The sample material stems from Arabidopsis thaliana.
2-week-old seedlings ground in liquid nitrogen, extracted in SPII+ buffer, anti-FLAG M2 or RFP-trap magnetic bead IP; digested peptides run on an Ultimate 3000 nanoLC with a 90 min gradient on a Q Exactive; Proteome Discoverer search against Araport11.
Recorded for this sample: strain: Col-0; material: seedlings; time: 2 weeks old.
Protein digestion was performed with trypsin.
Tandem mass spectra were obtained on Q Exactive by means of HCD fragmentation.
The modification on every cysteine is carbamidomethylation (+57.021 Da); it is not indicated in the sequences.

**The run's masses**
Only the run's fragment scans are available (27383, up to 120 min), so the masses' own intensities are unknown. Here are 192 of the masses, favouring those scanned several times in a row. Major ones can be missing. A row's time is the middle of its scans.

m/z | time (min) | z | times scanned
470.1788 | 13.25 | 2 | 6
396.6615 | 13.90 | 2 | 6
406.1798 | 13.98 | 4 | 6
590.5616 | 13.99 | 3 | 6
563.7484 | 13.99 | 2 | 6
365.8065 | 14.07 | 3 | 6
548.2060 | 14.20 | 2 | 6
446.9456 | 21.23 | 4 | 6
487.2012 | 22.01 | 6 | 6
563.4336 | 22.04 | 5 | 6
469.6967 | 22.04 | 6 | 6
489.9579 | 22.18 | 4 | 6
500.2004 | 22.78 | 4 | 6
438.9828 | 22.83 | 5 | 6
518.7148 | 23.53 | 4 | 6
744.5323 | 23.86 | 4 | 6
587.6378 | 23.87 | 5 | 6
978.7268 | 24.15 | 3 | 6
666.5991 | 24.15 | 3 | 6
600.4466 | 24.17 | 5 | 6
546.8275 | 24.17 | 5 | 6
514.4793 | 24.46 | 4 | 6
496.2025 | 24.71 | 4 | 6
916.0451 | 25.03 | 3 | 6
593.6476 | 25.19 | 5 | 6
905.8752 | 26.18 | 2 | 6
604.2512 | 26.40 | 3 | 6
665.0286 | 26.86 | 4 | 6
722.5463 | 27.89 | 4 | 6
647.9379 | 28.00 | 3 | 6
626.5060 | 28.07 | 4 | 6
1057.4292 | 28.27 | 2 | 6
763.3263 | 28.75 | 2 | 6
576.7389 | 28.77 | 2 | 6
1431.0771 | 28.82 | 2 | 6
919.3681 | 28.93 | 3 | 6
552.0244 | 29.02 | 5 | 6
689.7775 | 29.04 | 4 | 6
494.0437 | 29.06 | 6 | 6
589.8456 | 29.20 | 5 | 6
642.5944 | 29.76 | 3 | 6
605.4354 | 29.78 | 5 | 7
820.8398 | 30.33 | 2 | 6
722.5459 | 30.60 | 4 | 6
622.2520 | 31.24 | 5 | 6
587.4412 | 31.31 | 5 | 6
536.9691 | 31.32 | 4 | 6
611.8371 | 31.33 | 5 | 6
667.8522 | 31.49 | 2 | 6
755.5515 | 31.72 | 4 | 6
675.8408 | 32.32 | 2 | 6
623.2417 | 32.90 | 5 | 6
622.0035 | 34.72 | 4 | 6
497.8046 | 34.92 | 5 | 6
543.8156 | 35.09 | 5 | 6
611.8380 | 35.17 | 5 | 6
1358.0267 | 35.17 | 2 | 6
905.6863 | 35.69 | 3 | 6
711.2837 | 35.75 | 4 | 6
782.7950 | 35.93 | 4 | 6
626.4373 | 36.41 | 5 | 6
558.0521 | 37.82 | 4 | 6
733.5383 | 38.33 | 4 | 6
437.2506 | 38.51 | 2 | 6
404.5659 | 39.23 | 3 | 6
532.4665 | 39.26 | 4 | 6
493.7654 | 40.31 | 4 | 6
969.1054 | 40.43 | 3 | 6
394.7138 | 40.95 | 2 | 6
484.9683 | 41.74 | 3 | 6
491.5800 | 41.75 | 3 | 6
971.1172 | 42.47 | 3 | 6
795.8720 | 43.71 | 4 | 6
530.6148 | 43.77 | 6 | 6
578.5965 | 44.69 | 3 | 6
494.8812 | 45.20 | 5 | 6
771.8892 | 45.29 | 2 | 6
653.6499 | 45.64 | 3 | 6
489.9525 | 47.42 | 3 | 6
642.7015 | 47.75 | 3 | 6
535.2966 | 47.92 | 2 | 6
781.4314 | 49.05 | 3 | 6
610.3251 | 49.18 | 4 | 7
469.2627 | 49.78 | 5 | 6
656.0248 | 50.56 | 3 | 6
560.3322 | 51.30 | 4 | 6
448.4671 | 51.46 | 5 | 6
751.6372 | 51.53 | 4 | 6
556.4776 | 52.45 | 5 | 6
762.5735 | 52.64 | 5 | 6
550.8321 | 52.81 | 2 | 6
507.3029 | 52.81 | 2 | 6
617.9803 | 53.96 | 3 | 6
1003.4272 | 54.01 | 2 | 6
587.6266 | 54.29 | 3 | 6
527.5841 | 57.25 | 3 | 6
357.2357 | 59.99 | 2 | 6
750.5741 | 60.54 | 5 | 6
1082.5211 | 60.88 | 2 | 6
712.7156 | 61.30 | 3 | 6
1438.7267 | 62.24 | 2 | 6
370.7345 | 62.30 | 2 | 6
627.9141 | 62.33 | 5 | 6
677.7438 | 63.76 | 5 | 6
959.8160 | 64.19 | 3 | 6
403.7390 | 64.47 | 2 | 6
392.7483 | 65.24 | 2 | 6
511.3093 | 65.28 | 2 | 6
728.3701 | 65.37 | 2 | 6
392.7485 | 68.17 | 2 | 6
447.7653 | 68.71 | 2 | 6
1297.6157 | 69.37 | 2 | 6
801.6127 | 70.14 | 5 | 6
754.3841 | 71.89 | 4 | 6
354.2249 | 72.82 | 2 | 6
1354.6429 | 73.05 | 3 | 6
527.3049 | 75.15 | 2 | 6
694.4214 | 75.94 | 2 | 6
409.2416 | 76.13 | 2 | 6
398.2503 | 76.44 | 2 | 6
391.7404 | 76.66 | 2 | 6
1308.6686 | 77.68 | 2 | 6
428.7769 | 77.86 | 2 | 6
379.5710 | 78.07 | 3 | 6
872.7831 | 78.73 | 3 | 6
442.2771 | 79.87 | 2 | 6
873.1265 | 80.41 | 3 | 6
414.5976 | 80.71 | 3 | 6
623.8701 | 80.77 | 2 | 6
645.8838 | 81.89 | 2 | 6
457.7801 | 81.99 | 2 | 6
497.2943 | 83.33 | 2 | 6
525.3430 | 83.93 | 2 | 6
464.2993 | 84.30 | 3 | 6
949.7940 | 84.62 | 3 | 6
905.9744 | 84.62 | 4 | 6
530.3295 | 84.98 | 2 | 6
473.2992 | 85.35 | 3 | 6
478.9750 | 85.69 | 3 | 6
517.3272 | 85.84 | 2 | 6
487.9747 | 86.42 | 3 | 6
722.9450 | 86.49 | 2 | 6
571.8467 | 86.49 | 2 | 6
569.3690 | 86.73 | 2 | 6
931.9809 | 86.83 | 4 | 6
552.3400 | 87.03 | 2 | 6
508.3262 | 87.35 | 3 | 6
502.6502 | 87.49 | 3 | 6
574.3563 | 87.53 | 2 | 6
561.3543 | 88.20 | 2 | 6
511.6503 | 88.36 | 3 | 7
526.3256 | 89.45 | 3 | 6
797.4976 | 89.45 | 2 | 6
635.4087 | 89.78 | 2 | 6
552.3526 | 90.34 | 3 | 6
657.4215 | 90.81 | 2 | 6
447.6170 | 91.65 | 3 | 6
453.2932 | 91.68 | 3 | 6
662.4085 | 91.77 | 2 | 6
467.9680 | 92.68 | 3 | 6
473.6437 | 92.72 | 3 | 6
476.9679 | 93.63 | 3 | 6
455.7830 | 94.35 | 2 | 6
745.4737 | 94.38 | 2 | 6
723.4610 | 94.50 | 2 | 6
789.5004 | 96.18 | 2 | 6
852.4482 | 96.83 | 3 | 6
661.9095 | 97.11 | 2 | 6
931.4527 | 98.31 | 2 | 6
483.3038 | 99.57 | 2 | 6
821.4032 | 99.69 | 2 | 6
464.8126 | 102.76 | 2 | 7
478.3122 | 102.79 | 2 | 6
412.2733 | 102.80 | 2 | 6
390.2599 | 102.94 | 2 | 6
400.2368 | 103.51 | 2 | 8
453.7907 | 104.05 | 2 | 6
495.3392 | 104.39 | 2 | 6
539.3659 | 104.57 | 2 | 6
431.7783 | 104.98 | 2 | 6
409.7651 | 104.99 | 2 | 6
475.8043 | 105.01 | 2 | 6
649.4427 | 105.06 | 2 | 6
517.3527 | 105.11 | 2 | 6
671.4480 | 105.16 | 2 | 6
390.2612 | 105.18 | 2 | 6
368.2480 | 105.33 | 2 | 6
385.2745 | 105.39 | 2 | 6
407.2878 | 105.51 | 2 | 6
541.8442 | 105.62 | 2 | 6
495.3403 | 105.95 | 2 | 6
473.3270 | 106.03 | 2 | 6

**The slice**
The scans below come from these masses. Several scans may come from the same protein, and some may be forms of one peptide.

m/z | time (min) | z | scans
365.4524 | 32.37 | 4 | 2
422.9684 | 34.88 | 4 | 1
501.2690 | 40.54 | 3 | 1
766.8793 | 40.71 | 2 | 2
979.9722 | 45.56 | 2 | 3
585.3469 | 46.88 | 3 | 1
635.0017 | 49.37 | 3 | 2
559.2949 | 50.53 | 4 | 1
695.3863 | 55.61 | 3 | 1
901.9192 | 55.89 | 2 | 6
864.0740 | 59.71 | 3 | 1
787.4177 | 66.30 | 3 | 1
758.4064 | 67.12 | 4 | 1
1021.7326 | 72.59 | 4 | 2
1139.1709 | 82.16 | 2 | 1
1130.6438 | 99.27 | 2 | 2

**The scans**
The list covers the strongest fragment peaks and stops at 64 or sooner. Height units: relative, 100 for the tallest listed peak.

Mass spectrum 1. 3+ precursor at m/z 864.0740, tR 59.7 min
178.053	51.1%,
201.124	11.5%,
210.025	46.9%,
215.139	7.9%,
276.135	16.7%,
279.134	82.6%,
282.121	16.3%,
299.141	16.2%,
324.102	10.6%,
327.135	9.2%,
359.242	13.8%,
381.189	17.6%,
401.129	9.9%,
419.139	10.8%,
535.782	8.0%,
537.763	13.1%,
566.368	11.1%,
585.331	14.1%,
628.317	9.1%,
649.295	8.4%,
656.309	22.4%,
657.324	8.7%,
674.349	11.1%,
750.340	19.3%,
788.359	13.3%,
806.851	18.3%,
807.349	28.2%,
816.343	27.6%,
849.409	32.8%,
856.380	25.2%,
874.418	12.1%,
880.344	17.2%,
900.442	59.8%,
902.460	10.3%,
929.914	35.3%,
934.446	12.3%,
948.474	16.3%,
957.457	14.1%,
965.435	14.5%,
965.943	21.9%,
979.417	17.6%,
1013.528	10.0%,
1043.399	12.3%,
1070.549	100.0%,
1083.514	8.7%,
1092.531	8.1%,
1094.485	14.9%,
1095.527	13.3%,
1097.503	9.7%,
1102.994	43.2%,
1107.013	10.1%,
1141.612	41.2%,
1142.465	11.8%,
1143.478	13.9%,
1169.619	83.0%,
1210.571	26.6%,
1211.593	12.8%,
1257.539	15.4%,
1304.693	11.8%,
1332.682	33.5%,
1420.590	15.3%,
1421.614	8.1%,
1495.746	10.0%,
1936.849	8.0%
Explained peaks: none made
Proposed sequence: unidentified

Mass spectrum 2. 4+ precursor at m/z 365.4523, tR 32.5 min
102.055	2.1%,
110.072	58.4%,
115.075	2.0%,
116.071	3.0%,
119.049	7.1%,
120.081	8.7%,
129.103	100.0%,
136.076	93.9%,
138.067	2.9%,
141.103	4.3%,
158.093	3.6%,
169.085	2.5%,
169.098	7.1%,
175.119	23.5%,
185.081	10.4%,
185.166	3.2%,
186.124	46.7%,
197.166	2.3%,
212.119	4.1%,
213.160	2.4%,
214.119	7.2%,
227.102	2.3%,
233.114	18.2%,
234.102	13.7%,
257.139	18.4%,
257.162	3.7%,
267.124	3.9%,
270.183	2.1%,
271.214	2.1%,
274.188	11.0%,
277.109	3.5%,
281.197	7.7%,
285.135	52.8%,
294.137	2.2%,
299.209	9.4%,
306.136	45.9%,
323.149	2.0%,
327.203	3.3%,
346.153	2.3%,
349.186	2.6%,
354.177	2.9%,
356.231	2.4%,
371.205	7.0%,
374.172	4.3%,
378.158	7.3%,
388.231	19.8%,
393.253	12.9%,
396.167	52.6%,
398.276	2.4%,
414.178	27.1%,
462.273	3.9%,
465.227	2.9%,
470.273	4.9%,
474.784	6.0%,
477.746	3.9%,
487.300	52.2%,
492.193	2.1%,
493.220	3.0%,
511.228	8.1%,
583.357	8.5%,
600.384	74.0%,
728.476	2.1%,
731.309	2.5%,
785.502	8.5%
Explained peaks: 175.119 (y1), 274.188 (y2), 388.231 (y3), 487.300 (y4), 600.384 (y5), 728.476 (y6), 785.502 (y7), 393.253 (y7^2), 474.784 (y8^2), 285.135 (b2), 414.178 (b3), 511.228 (b4), 731.309 (b6), 158.093 (y1-NH3), 257.162 (y2-NH3), 371.205 (y3-NH3), 470.273 (y4-NH3), 583.357 (y5-NH3), 356.231 (y6-NH3^2), 267.124 (b2-H2O), 396.167 (b3-H2O), 493.220 (b4-H2O), 477.746 (b8-H2O^2), 257.139 (a2), 185.166 (internal IV-CO), 186.124 (internal GK), 213.160 (internal IV), 214.119 (internal VN), 227.102 (internal EP), 299.209 (internal GKI), 327.203 (internal IVN), 349.186 (internal YGK), 374.172 (internal FEP), 398.276 (internal GKIV), 462.273 (internal YGKI), 102.055 (E immonium), 110.072 (H immonium), 120.081 (F immonium), 136.076 (Y immonium)
Proposed sequence: HFEPYGKIVNVR
Est. probability: 0.99
From: Serine/arginine-rich splicing factor RS41 (RS41, P92966) (or a close relative)

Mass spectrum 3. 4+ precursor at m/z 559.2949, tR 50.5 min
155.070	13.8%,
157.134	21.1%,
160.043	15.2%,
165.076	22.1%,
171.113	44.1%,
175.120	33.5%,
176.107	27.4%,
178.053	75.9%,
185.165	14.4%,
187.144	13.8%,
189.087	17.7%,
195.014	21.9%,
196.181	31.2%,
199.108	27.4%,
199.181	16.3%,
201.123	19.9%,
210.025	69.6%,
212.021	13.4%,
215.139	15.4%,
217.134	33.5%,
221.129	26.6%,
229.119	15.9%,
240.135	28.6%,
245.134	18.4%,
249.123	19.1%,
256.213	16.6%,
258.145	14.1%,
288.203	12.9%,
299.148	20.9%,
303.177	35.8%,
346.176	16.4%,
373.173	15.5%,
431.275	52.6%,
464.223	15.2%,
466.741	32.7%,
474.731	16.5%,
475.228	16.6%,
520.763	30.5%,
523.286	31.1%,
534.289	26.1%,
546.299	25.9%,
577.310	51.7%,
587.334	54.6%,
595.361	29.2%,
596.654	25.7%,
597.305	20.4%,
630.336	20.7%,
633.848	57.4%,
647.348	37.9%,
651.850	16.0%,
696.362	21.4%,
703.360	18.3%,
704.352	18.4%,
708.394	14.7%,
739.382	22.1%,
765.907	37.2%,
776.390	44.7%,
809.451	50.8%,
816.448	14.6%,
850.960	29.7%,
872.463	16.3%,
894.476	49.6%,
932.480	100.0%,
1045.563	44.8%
Explained peaks: 175.120 (y1), 303.177 (y3), 431.275 (y4), 546.299 (y5), 647.348 (y6), 776.390 (y7), 466.741 (y9^2), 1045.563 (y10), 523.286 (y10^2), 587.334 (y11^2), 708.394 (y13^2), 765.907 (y14^2), 850.960 (y16^2), 894.476 (y17^2), 596.654 (y17^3), 630.336 (y18^3), 199.108 (b2), 346.176 (b3), 704.352 (b7), 932.480 (b9), 651.850 (b12^2), 171.113 (a2), 189.087 (internal TS), 201.123 (internal LD-CO), 221.129 (internal FT-CO), 229.119 (internal LD), 240.135 (internal EK-H2O), 249.123 (internal FT), 258.145 (internal EK), 373.173 (internal SGLD)
Proposed sequence: TPFTSGLDLEKIGVETDKAGR
Est. probability: 0.99
From: Dihydrolipoyl dehydrogenase 1, mitochondrial (LPD1, Q9M5K3)

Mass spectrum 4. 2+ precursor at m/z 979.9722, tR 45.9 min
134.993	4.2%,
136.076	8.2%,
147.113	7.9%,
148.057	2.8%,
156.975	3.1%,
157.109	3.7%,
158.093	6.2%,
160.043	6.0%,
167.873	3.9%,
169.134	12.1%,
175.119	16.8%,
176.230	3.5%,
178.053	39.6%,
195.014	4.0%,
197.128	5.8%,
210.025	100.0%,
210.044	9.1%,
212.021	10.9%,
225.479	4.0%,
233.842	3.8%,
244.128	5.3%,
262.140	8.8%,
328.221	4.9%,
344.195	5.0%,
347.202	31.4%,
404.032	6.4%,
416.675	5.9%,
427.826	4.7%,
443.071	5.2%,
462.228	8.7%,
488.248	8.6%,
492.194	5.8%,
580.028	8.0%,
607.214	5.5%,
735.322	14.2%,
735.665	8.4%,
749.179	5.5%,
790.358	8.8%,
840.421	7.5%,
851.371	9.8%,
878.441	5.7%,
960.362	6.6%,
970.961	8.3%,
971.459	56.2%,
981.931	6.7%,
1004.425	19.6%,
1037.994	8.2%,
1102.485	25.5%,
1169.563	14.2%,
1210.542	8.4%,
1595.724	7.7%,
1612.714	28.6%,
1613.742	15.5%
Explained peaks: 175.119 (y1), 347.202 (y3), 462.228 (y4), 790.358 (y7), 1210.542 (y10), 1169.563 (b9), 1612.714 (b13), 157.109 (y1-H2O), 158.093 (y1-NH3), 1595.724 (b13-NH3), 970.961 (parent-H2O^2), 971.459 (parent-NH3^2), 136.076 (Y immonium)
Proposed sequence: RNFAFIQYEAQEDATR
Est. probability: 0.90
From: Serine/arginine-rich splicing factor RS41 (RS41, P92966) (or a close relative)

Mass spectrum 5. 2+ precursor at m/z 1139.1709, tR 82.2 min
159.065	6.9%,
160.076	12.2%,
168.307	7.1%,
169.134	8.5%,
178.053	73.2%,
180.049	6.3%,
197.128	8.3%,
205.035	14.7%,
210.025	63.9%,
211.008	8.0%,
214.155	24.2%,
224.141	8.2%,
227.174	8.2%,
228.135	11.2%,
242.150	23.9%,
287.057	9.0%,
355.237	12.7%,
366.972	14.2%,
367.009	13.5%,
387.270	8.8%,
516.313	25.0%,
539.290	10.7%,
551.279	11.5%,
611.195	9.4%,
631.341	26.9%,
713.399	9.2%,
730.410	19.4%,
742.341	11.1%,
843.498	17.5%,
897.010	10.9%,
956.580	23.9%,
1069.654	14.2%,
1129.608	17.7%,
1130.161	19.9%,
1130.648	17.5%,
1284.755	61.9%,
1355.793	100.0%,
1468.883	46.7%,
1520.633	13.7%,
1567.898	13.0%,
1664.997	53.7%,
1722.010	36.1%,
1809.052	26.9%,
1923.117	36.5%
Explained peaks: 387.270 (y3), 516.313 (y4), 631.341 (y5), 730.410 (y6), 843.498 (y7), 956.580 (y8), 1069.654 (y9), 1284.755 (y11), 1355.793 (y12), 1468.883 (y13), 1664.997 (y15), 1722.010 (y16), 1809.052 (y17), 1923.117 (y18), 242.150 (b2), 355.237 (b3), 224.141 (b2-H2O), 539.290 (b5-NH3), 214.155 (a2), 1130.161 (parent-H2O^2), 1130.648 (parent-NH3^2), 169.134 (internal PV-CO), 197.128 (internal PV), 227.174 (internal LI), 228.135 (internal IN)
Proposed sequence: QLINSGPVIASQLLLVDEVIR
Est. probability: 0.90
From: T-complex protein 1 subunit zeta 1 (CCT6A, Q9M888) (or a close relative)

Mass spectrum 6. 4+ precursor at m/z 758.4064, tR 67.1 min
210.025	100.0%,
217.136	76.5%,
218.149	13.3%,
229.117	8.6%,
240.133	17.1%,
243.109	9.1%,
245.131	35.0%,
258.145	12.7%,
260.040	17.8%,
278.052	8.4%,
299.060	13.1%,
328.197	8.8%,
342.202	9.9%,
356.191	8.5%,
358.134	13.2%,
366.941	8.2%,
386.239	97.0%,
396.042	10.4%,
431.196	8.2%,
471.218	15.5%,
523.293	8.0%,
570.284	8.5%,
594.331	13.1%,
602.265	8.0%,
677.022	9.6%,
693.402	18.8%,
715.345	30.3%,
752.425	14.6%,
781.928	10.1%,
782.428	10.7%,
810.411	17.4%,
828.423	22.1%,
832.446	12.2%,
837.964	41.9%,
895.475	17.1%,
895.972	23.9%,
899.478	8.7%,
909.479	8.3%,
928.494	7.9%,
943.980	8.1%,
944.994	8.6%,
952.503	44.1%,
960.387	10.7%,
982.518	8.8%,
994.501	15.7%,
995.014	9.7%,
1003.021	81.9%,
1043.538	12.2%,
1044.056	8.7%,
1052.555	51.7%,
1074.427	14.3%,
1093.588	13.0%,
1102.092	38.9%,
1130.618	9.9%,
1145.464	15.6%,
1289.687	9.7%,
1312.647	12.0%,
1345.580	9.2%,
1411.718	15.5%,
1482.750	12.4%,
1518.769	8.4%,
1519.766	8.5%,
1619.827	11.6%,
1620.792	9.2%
Explained peaks: 218.149 (y2), 386.239 (y4), 523.293 (y5), 594.331 (y6), 693.402 (y7), 752.425 (y14^2), 837.964 (y16^2), 895.475 (y17^2), 952.503 (y18^2), 1003.021 (y19^2), 1052.555 (y20^2), 1102.092 (y21^2), 245.131 (b2), 715.345 (b8), 828.423 (b9), 943.980 (y18-NH3^2), 994.501 (y19-NH3^2), 1043.538 (y20-H2O^2), 1044.056 (y20-NH3^2), 1093.588 (y21-NH3^2), 810.411 (b9-H2O), 909.479 (b10-H2O), 982.518 (b20-NH3^2), 217.136 (a2), 229.117 (internal LD), 240.133 (internal PAA), 243.109 (internal GNA), 342.202 (internal LLD), 356.191 (internal GNAI), 358.134 (internal DGNA), 895.972 (y17^2 iso1)
Proposed sequence: MLLDAGGGIVVTNDGNAILRELDVAHPAAK
Est. probability: 0.90
From: T-complex protein 1 subunit gamma (CCT3, Q84WV1)

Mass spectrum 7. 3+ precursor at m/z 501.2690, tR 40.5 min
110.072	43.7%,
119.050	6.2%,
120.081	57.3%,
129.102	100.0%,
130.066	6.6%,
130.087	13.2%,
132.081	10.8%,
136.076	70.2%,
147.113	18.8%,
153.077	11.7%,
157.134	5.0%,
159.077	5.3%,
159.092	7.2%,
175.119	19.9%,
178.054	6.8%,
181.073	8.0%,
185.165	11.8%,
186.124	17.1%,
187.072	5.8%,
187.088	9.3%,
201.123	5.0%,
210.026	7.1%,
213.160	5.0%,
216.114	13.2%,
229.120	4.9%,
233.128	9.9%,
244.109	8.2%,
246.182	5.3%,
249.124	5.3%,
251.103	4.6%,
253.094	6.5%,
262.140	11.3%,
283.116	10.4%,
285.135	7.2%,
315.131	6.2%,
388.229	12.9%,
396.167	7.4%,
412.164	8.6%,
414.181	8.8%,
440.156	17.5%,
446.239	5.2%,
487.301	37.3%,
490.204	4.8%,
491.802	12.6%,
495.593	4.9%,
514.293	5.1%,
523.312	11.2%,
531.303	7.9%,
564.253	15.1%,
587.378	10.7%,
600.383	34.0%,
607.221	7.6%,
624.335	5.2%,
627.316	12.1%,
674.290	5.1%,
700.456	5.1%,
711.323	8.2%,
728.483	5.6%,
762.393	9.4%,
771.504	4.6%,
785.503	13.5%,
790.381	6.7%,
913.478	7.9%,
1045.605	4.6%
Relative to scan 2, the neutral mass is about 43.01 Da heavier. Recurring here: that scan's y1, y3, y4, y5, y6 and y7.
Explained peaks: 175.119 (y1), 388.229 (y3), 487.301 (y4), 600.383 (y5), 728.483 (y6), 785.503 (y7), 1045.605 (y9), 523.312 (y9^2), 181.073 (b1), 153.077 (a1), 495.593 (parent-NH3^3), 446.239 (internal PYGK), 110.072 (H immonium), 120.081 (F immonium), 136.076 (Y immonium)
Proposed sequence: (+43.01)-HFEPYGKIVNVR
Est. probability: 0.70
From: Serine/arginine-rich splicing factor RS41 (RS41, P92966) (or a close relative), if the peptide is right

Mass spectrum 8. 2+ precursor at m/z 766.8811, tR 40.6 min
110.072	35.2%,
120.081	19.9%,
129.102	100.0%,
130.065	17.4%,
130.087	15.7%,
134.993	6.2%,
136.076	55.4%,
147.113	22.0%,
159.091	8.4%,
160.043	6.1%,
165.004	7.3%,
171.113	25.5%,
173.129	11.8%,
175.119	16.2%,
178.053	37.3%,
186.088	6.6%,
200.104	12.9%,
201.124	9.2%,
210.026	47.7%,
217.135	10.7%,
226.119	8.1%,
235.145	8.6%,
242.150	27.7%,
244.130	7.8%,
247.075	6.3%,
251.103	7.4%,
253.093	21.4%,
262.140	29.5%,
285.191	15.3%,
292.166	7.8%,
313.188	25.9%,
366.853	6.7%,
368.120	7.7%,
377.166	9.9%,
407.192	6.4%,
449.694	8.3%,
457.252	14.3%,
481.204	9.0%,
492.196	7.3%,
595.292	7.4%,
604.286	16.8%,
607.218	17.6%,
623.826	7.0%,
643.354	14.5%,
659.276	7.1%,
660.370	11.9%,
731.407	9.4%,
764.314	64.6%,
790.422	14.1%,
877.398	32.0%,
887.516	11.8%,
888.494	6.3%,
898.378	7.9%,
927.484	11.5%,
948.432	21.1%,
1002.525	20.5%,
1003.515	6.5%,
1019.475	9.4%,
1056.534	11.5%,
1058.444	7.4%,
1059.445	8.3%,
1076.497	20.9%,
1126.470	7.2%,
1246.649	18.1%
Explained peaks: 175.119 (y1), 457.252 (y4), 643.354 (y6), 790.422 (y7), 927.484 (y8), 1056.534 (y9), 1076.497 (b9), 235.145 (a2), 481.204 (internal DVEH), 110.072 (H immonium), 120.081 (F immonium), 136.076 (Y immonium)
Proposed sequence: YVDVEHFSVPQGR
Est. probability: 0.99
From: Protein DUF642 L-GALACTONO-1,4-LACTONE-RESPONSIVE GENE 2 (DGR2, Q94F20) (or a close relative)

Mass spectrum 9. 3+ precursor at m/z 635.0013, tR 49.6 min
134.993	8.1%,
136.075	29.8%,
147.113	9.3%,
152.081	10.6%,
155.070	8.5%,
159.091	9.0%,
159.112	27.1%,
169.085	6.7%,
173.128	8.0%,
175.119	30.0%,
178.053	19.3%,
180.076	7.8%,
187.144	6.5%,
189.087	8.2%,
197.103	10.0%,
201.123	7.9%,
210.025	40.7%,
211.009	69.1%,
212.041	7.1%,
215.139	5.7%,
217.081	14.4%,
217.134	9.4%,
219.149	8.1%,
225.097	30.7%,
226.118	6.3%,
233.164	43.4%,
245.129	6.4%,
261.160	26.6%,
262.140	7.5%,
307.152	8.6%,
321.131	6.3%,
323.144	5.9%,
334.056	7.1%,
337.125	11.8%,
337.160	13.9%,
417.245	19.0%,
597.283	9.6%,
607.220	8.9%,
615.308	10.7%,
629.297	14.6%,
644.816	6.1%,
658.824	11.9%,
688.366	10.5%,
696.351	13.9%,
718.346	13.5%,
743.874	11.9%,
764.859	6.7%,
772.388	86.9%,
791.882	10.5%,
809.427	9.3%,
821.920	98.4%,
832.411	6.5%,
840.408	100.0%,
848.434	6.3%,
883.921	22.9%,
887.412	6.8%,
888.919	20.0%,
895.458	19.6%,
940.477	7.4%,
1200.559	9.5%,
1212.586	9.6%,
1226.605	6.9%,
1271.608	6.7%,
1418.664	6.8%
Explained peaks: 175.119 (y1), 688.366 (y5), 615.308 (y10^2), 658.824 (y11^2), 772.388 (y14^2), 821.920 (y15^2), 895.458 (y16^2), 261.160 (b2), 417.245 (b4), 743.874 (b14^2), 887.412 (y7-NH3), 1212.586 (y10-NH3), 233.164 (a2)
Proposed sequence: IFVGGLSPEVTDRDLER
Est. probability: 0.99
From: Glycine-rich RNA-binding protein RZ1C (RZ1C, Q8RWN5)

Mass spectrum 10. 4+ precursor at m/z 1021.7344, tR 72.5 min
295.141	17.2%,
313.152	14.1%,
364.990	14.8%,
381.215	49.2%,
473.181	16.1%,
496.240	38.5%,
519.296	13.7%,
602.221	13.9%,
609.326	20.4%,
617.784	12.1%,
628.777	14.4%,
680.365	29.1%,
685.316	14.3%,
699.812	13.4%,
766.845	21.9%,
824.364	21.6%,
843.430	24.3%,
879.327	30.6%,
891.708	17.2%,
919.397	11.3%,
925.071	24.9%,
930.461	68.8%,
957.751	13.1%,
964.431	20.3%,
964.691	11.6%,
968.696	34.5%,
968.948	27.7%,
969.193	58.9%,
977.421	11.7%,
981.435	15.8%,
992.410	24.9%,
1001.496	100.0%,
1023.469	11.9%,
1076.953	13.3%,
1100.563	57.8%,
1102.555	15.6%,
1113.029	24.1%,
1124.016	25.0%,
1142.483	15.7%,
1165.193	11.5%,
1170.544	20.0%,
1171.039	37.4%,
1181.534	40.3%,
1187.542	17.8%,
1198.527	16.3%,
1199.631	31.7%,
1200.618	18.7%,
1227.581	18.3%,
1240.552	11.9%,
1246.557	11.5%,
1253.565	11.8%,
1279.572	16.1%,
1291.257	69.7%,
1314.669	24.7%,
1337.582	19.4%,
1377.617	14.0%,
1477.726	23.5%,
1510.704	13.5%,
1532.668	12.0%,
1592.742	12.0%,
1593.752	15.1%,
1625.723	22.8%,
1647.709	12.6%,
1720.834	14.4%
Explained peaks: 381.215 (y3), 496.240 (y4), 609.326 (y5), 680.365 (y6), 843.430 (y7), 930.461 (y8), 1001.496 (y9), 1100.563 (y10), 1199.631 (y11), 1314.669 (y12), 1477.726 (y13), 1592.742 (y14), 1720.834 (y15), 1113.029 (y20^2), 1291.257 (y33^3), 1187.542 (b10-NH3), 295.141 (internal PSQ-H2O), 313.152 (internal PSQ), 473.181 (internal PSQC), 519.296 (internal NYIK), 1593.752 (y14 iso1)
Proposed sequence: VIPSQCENYIKNYIHGGQFDKDYDVVASYAIDYAK
Est. probability: 0.40

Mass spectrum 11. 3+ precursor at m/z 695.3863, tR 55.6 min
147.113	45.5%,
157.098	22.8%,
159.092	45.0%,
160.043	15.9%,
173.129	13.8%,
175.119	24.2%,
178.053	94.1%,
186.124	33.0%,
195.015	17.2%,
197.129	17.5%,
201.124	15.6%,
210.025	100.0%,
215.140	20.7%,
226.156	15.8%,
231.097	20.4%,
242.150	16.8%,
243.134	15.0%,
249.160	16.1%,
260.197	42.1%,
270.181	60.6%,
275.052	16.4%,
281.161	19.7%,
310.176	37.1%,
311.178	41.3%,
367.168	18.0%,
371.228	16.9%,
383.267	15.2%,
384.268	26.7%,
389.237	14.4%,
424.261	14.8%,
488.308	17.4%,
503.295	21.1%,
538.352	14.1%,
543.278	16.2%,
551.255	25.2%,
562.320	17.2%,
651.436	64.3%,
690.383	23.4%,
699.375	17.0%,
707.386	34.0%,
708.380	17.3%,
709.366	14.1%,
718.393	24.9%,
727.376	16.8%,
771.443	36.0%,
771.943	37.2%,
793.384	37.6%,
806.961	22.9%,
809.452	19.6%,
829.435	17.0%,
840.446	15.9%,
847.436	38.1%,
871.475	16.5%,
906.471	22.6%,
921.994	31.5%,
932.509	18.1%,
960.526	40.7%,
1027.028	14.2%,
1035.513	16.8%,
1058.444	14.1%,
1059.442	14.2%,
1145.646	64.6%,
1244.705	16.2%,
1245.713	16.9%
Explained peaks: 147.113 (y1), 260.197 (y2), 389.237 (y3), 488.308 (y4), 718.393 (y6), 847.436 (y7), 960.526 (y8), 1145.646 (y10), 1244.705 (y11), 771.443 (y14^2), 806.961 (y15^2), 871.475 (y16^2), 921.994 (y17^2), 242.150 (b2), 543.278 (b5), 840.446 (b8), 371.228 (y3-H2O), 829.435 (y7-H2O), 270.181 (internal LVG), 771.943 (y14^2 iso1), 1245.713 (y11 iso1)
Proposed sequence: (+42.01)-AKTEAPSLVGKLETEVEIK
Est. probability: 0.98
From: MLP-like protein 34 (MLP34, Q9SSK7)

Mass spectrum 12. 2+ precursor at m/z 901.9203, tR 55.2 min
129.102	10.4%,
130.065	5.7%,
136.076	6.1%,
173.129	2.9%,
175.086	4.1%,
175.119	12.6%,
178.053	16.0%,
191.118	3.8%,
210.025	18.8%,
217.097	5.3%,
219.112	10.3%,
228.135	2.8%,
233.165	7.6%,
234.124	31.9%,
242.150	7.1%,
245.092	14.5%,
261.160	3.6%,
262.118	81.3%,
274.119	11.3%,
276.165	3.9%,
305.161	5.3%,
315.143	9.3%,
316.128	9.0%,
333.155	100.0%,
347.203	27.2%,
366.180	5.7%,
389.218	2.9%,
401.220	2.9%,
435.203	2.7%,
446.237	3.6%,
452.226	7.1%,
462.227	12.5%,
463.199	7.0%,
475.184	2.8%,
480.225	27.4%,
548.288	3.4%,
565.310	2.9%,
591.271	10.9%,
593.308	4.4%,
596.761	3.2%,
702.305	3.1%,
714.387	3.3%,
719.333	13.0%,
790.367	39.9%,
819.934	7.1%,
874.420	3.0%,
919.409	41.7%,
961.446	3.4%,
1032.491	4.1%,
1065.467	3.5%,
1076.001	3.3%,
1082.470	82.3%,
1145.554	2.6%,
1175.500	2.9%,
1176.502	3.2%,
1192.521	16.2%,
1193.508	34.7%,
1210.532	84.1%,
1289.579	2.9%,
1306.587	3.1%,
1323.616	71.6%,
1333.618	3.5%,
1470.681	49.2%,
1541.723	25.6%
Relative to scan 4, this peptide measures about 156.10 Da lighter. Recurring here: that scan's y1, y3, y4, y7 and y10.
Explained peaks: 175.119 (y1), 276.165 (y2), 347.203 (y3), 462.227 (y4), 591.271 (y5), 719.333 (y6), 790.367 (y7), 919.409 (y8), 1082.470 (y9), 1210.532 (y10), 1323.616 (y11), 1470.681 (y12), 1541.723 (y13), 262.118 (b2), 333.155 (b3), 480.225 (b4), 593.308 (b5), 702.305 (y6-NH3), 1192.521 (y10-H2O), 1193.508 (y10-NH3), 596.761 (y10-H2O^2), 1306.587 (y11-NH3), 245.092 (b2-NH3), 315.143 (b3-H2O), 316.128 (b3-NH3), 463.199 (b4-NH3), 234.124 (a2), 305.161 (a3), 452.226 (a4), 565.310 (a5), 191.118 (internal FA-CO), 219.112 (internal FA), 233.165 (internal FI-CO), 242.150 (internal IQ), 261.160 (internal FI), 366.180 (internal FAF), 389.218 (internal FIQ), 136.076 (Y immonium)
Proposed sequence: NFAFIQYEAQEDATR
Est. probability: 0.99
From: Serine/arginine-rich splicing factor RS41 (RS41, P92966) (or a close relative)

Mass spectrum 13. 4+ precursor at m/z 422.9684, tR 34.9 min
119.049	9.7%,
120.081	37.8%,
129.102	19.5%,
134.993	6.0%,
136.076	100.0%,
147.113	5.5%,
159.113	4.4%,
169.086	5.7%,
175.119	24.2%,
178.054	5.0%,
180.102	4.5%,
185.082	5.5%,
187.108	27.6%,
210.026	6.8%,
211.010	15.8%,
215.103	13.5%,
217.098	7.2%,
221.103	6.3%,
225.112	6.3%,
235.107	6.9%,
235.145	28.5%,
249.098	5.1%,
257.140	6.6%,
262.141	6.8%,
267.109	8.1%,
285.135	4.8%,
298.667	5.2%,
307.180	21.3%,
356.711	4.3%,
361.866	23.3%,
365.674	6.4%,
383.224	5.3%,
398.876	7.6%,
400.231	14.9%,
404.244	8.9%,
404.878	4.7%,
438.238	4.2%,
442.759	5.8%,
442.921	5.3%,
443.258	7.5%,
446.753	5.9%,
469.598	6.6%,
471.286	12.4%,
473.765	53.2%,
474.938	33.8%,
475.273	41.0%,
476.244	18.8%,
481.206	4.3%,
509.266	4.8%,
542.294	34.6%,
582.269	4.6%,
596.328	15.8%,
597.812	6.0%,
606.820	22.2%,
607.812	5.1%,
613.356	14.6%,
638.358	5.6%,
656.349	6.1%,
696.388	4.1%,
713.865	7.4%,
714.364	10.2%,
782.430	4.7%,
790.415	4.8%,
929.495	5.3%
Explained peaks: 175.119 (y1), 613.356 (y5), 307.180 (y5^2), 356.711 (y6^2), 400.231 (y7^2), 473.765 (y8^2), 542.294 (y9^2), 361.866 (y9^3), 606.820 (y10^2), 404.878 (y10^3), 656.349 (y11^2), 713.865 (y12^2), 476.244 (y12^3), 509.266 (y13^3), 596.328 (y5-NH3), 298.667 (y5-NH3^2), 782.430 (y7-NH3), 929.495 (y8-NH3), 597.812 (y10-H2O^2), 235.145 (a2), 159.113 (internal SV-CO), 187.108 (internal SV), 215.103 (internal VD), 217.098 (internal FS-H2O), 235.107 (internal FS), 249.098 (internal EH-H2O), 257.140 (internal HF-CO), 267.109 (internal EH), 285.135 (internal HF), 481.206 (internal DVEH), 120.081 (F immonium), 136.076 (Y immonium), 714.364 (y12^2 iso1)
Proposed sequence: YVDVEHFSVPQGRR
Est. probability: 0.99
From: Protein DUF642 L-GALACTONO-1,4-LACTONE-RESPONSIVE GENE 2 (DGR2, Q94F20) (or a close relative)

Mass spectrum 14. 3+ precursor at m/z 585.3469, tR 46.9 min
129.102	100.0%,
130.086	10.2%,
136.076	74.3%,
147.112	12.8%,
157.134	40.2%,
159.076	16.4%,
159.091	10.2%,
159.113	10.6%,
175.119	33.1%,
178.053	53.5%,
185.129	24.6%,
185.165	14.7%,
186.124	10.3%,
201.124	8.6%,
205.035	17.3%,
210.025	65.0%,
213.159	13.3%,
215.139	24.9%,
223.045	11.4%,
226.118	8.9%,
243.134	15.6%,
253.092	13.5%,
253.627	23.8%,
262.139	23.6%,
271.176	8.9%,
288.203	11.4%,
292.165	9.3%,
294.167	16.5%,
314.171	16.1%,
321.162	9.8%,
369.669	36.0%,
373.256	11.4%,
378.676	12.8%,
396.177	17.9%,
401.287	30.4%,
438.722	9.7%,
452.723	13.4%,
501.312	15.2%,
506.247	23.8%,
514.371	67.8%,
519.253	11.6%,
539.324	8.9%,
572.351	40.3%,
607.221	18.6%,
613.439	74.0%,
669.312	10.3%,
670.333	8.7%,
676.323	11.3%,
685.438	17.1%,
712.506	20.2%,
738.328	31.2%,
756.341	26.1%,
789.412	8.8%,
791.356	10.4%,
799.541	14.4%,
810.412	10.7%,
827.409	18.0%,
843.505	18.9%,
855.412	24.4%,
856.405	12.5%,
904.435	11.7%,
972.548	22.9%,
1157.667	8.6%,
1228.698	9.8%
Explained peaks: 175.119 (y1), 373.256 (y3), 501.312 (y4), 572.351 (y5), 685.438 (y6), 843.505 (y8), 972.548 (y9), 1157.667 (y11), 1228.698 (y12), 185.129 (b2), 314.171 (b3), 157.134 (a2)
Proposed sequence: AIELVAGKESAIAQVVR
Est. probability: 0.99
From: Protein DUF642 L-GALACTONO-1,4-LACTONE-RESPONSIVE GENE 2 (DGR2, Q94F20)

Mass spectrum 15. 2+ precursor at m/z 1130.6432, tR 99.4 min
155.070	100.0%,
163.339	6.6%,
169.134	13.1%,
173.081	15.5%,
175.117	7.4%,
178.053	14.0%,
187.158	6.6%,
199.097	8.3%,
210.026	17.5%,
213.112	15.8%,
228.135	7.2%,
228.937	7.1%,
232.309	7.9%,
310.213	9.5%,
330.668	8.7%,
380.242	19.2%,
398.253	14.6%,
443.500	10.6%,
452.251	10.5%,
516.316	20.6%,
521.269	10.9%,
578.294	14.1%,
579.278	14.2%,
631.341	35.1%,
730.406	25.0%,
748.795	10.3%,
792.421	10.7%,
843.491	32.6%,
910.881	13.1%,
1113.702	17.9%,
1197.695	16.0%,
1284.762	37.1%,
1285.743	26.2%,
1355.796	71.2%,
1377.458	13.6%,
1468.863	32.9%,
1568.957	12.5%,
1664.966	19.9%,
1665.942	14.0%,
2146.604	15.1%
Relative to scan 5, the neutral mass is about 17.06 Da lighter. Shared peaks include that scan's y4, y5, y6, y7, y11, y12, y13 and y15.
Explained peaks: 175.117 (y1), 516.316 (y4), 631.341 (y5), 730.406 (y6), 843.491 (y7), 1284.762 (y11), 1355.796 (y12), 1468.863 (y13), 1664.966 (y15), 452.251 (b4), 792.421 (b8), 521.269 (b5-H2O), 578.294 (b6-H2O), 579.278 (b6-NH3), 310.213 (a3), 228.135 (internal IN)
Proposed sequence: (-17.03)-QLINSGPVIASQLLLVDEVIR
Est. probability: 0.99
From: T-complex protein 1 subunit zeta 1 (CCT6A, Q9M888) (or a close relative)

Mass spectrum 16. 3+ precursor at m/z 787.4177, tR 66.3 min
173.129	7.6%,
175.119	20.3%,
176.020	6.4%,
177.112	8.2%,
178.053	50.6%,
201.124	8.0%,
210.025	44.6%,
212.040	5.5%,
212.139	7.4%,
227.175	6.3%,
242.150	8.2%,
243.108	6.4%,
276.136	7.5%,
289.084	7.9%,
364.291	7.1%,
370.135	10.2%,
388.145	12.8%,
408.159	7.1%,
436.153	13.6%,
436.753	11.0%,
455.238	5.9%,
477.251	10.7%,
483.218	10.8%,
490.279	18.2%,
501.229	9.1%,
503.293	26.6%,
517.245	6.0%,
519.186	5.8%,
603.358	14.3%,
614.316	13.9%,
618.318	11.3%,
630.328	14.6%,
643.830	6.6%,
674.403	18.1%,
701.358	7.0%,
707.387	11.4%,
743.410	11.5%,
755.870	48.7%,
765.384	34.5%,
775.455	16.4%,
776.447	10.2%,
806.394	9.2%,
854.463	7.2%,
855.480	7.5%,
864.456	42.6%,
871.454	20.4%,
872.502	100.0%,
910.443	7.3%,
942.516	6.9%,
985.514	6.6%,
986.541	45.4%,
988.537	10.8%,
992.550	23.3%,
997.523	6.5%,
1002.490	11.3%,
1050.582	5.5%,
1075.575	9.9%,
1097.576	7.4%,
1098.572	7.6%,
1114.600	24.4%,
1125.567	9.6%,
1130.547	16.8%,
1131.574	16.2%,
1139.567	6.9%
Explained peaks: 175.119 (y1), 490.279 (y4), 603.358 (y5), 674.403 (y6), 775.455 (y7), 872.502 (y8), 436.753 (y8^2), 986.541 (y9), 1114.600 (y10), 388.145 (b4), 501.229 (b5), 614.316 (b6), 871.454 (b8), 1002.490 (b9), 1130.547 (b10), 855.480 (y8-NH3), 1097.576 (y10-NH3), 370.135 (b4-H2O), 483.218 (b5-H2O), 517.245 (internal KEMQ), 1098.572 (y10-NH3 iso1)
Proposed sequence: DGNTLLKEMQIQNPTAIMIAR isolated at M+3
Est. probability: 0.99
From: T-complex protein 1 subunit zeta 1 (CCT6A, Q9M888) (or a close relative)

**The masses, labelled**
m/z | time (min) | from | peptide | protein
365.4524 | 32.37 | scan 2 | HFEPYGKIVNVR | RS41 (or a close relative)
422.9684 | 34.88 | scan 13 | YVDVEHFSVPQGRR | DGR2 (or a close relative)
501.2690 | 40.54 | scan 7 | (+43.01)-HFEPYGKIVNVR (uncertain) | RS41 (or a close relative), if the peptide is right
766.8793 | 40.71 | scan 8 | YVDVEHFSVPQGR | DGR2 (or a close relative)
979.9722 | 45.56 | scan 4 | RNFAFIQYEAQEDATR | RS41 (or a close relative)
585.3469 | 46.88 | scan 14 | AIELVAGKESAIAQVVR | DGR2
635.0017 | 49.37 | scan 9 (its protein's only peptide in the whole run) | IFVGGLSPEVTDRDLER | RZ1C (rests on one peptide)
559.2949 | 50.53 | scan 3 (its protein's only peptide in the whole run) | TPFTSGLDLEKIGVETDKAGR | LPD1 (rests on one peptide)
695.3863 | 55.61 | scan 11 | (+42.01)-AKTEAPSLVGKLETEVEIK | MLP34
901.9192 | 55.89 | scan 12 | NFAFIQYEAQEDATR | RS41 (or a close relative)
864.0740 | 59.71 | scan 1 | no label | -
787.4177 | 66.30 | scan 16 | DGNTLLKEMQIQNPTAIMIAR isolated at M+3 | CCT6A (or a close relative)
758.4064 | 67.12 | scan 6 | MLLDAGGGIVVTNDGNAILRELDVAHPAAK | CCT3
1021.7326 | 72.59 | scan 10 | VIPSQCENYIKNYIHGGQFDKDYDVVASYAIDYAK (only a guess) | -
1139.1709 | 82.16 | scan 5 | QLINSGPVIASQLLLVDEVIR | CCT6A (or a close relative)
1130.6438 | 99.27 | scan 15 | (-17.03)-QLINSGPVIASQLLLVDEVIR | CCT6A (or a close relative)

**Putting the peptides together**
- Scans 2, 4 and 12: 3 peptides of Serine/arginine-rich splicing factor RS41 (RS41, P92966). These scans cover residues 116-127 and 130-145 of its 356 residues. Each could also come from a close relative. Scan 7 may belong here too.
- Scans 5, 15 and 16: 2 peptides of T-complex protein 1 subunit zeta 1 (CCT6A, Q9M888). These scans cover residues 58-78 and 506-526 of its 535 residues. Each could also come from a close relative.
- Scans 8, 13 and 14: 3 peptides of Protein DUF642 L-GALACTONO-1,4-LACTONE-RESPONSIVE GENE 2 (DGR2, Q94F20). These scans cover residues 243-273 of its 369 residues. 2 of the peptides could also come from a close relative.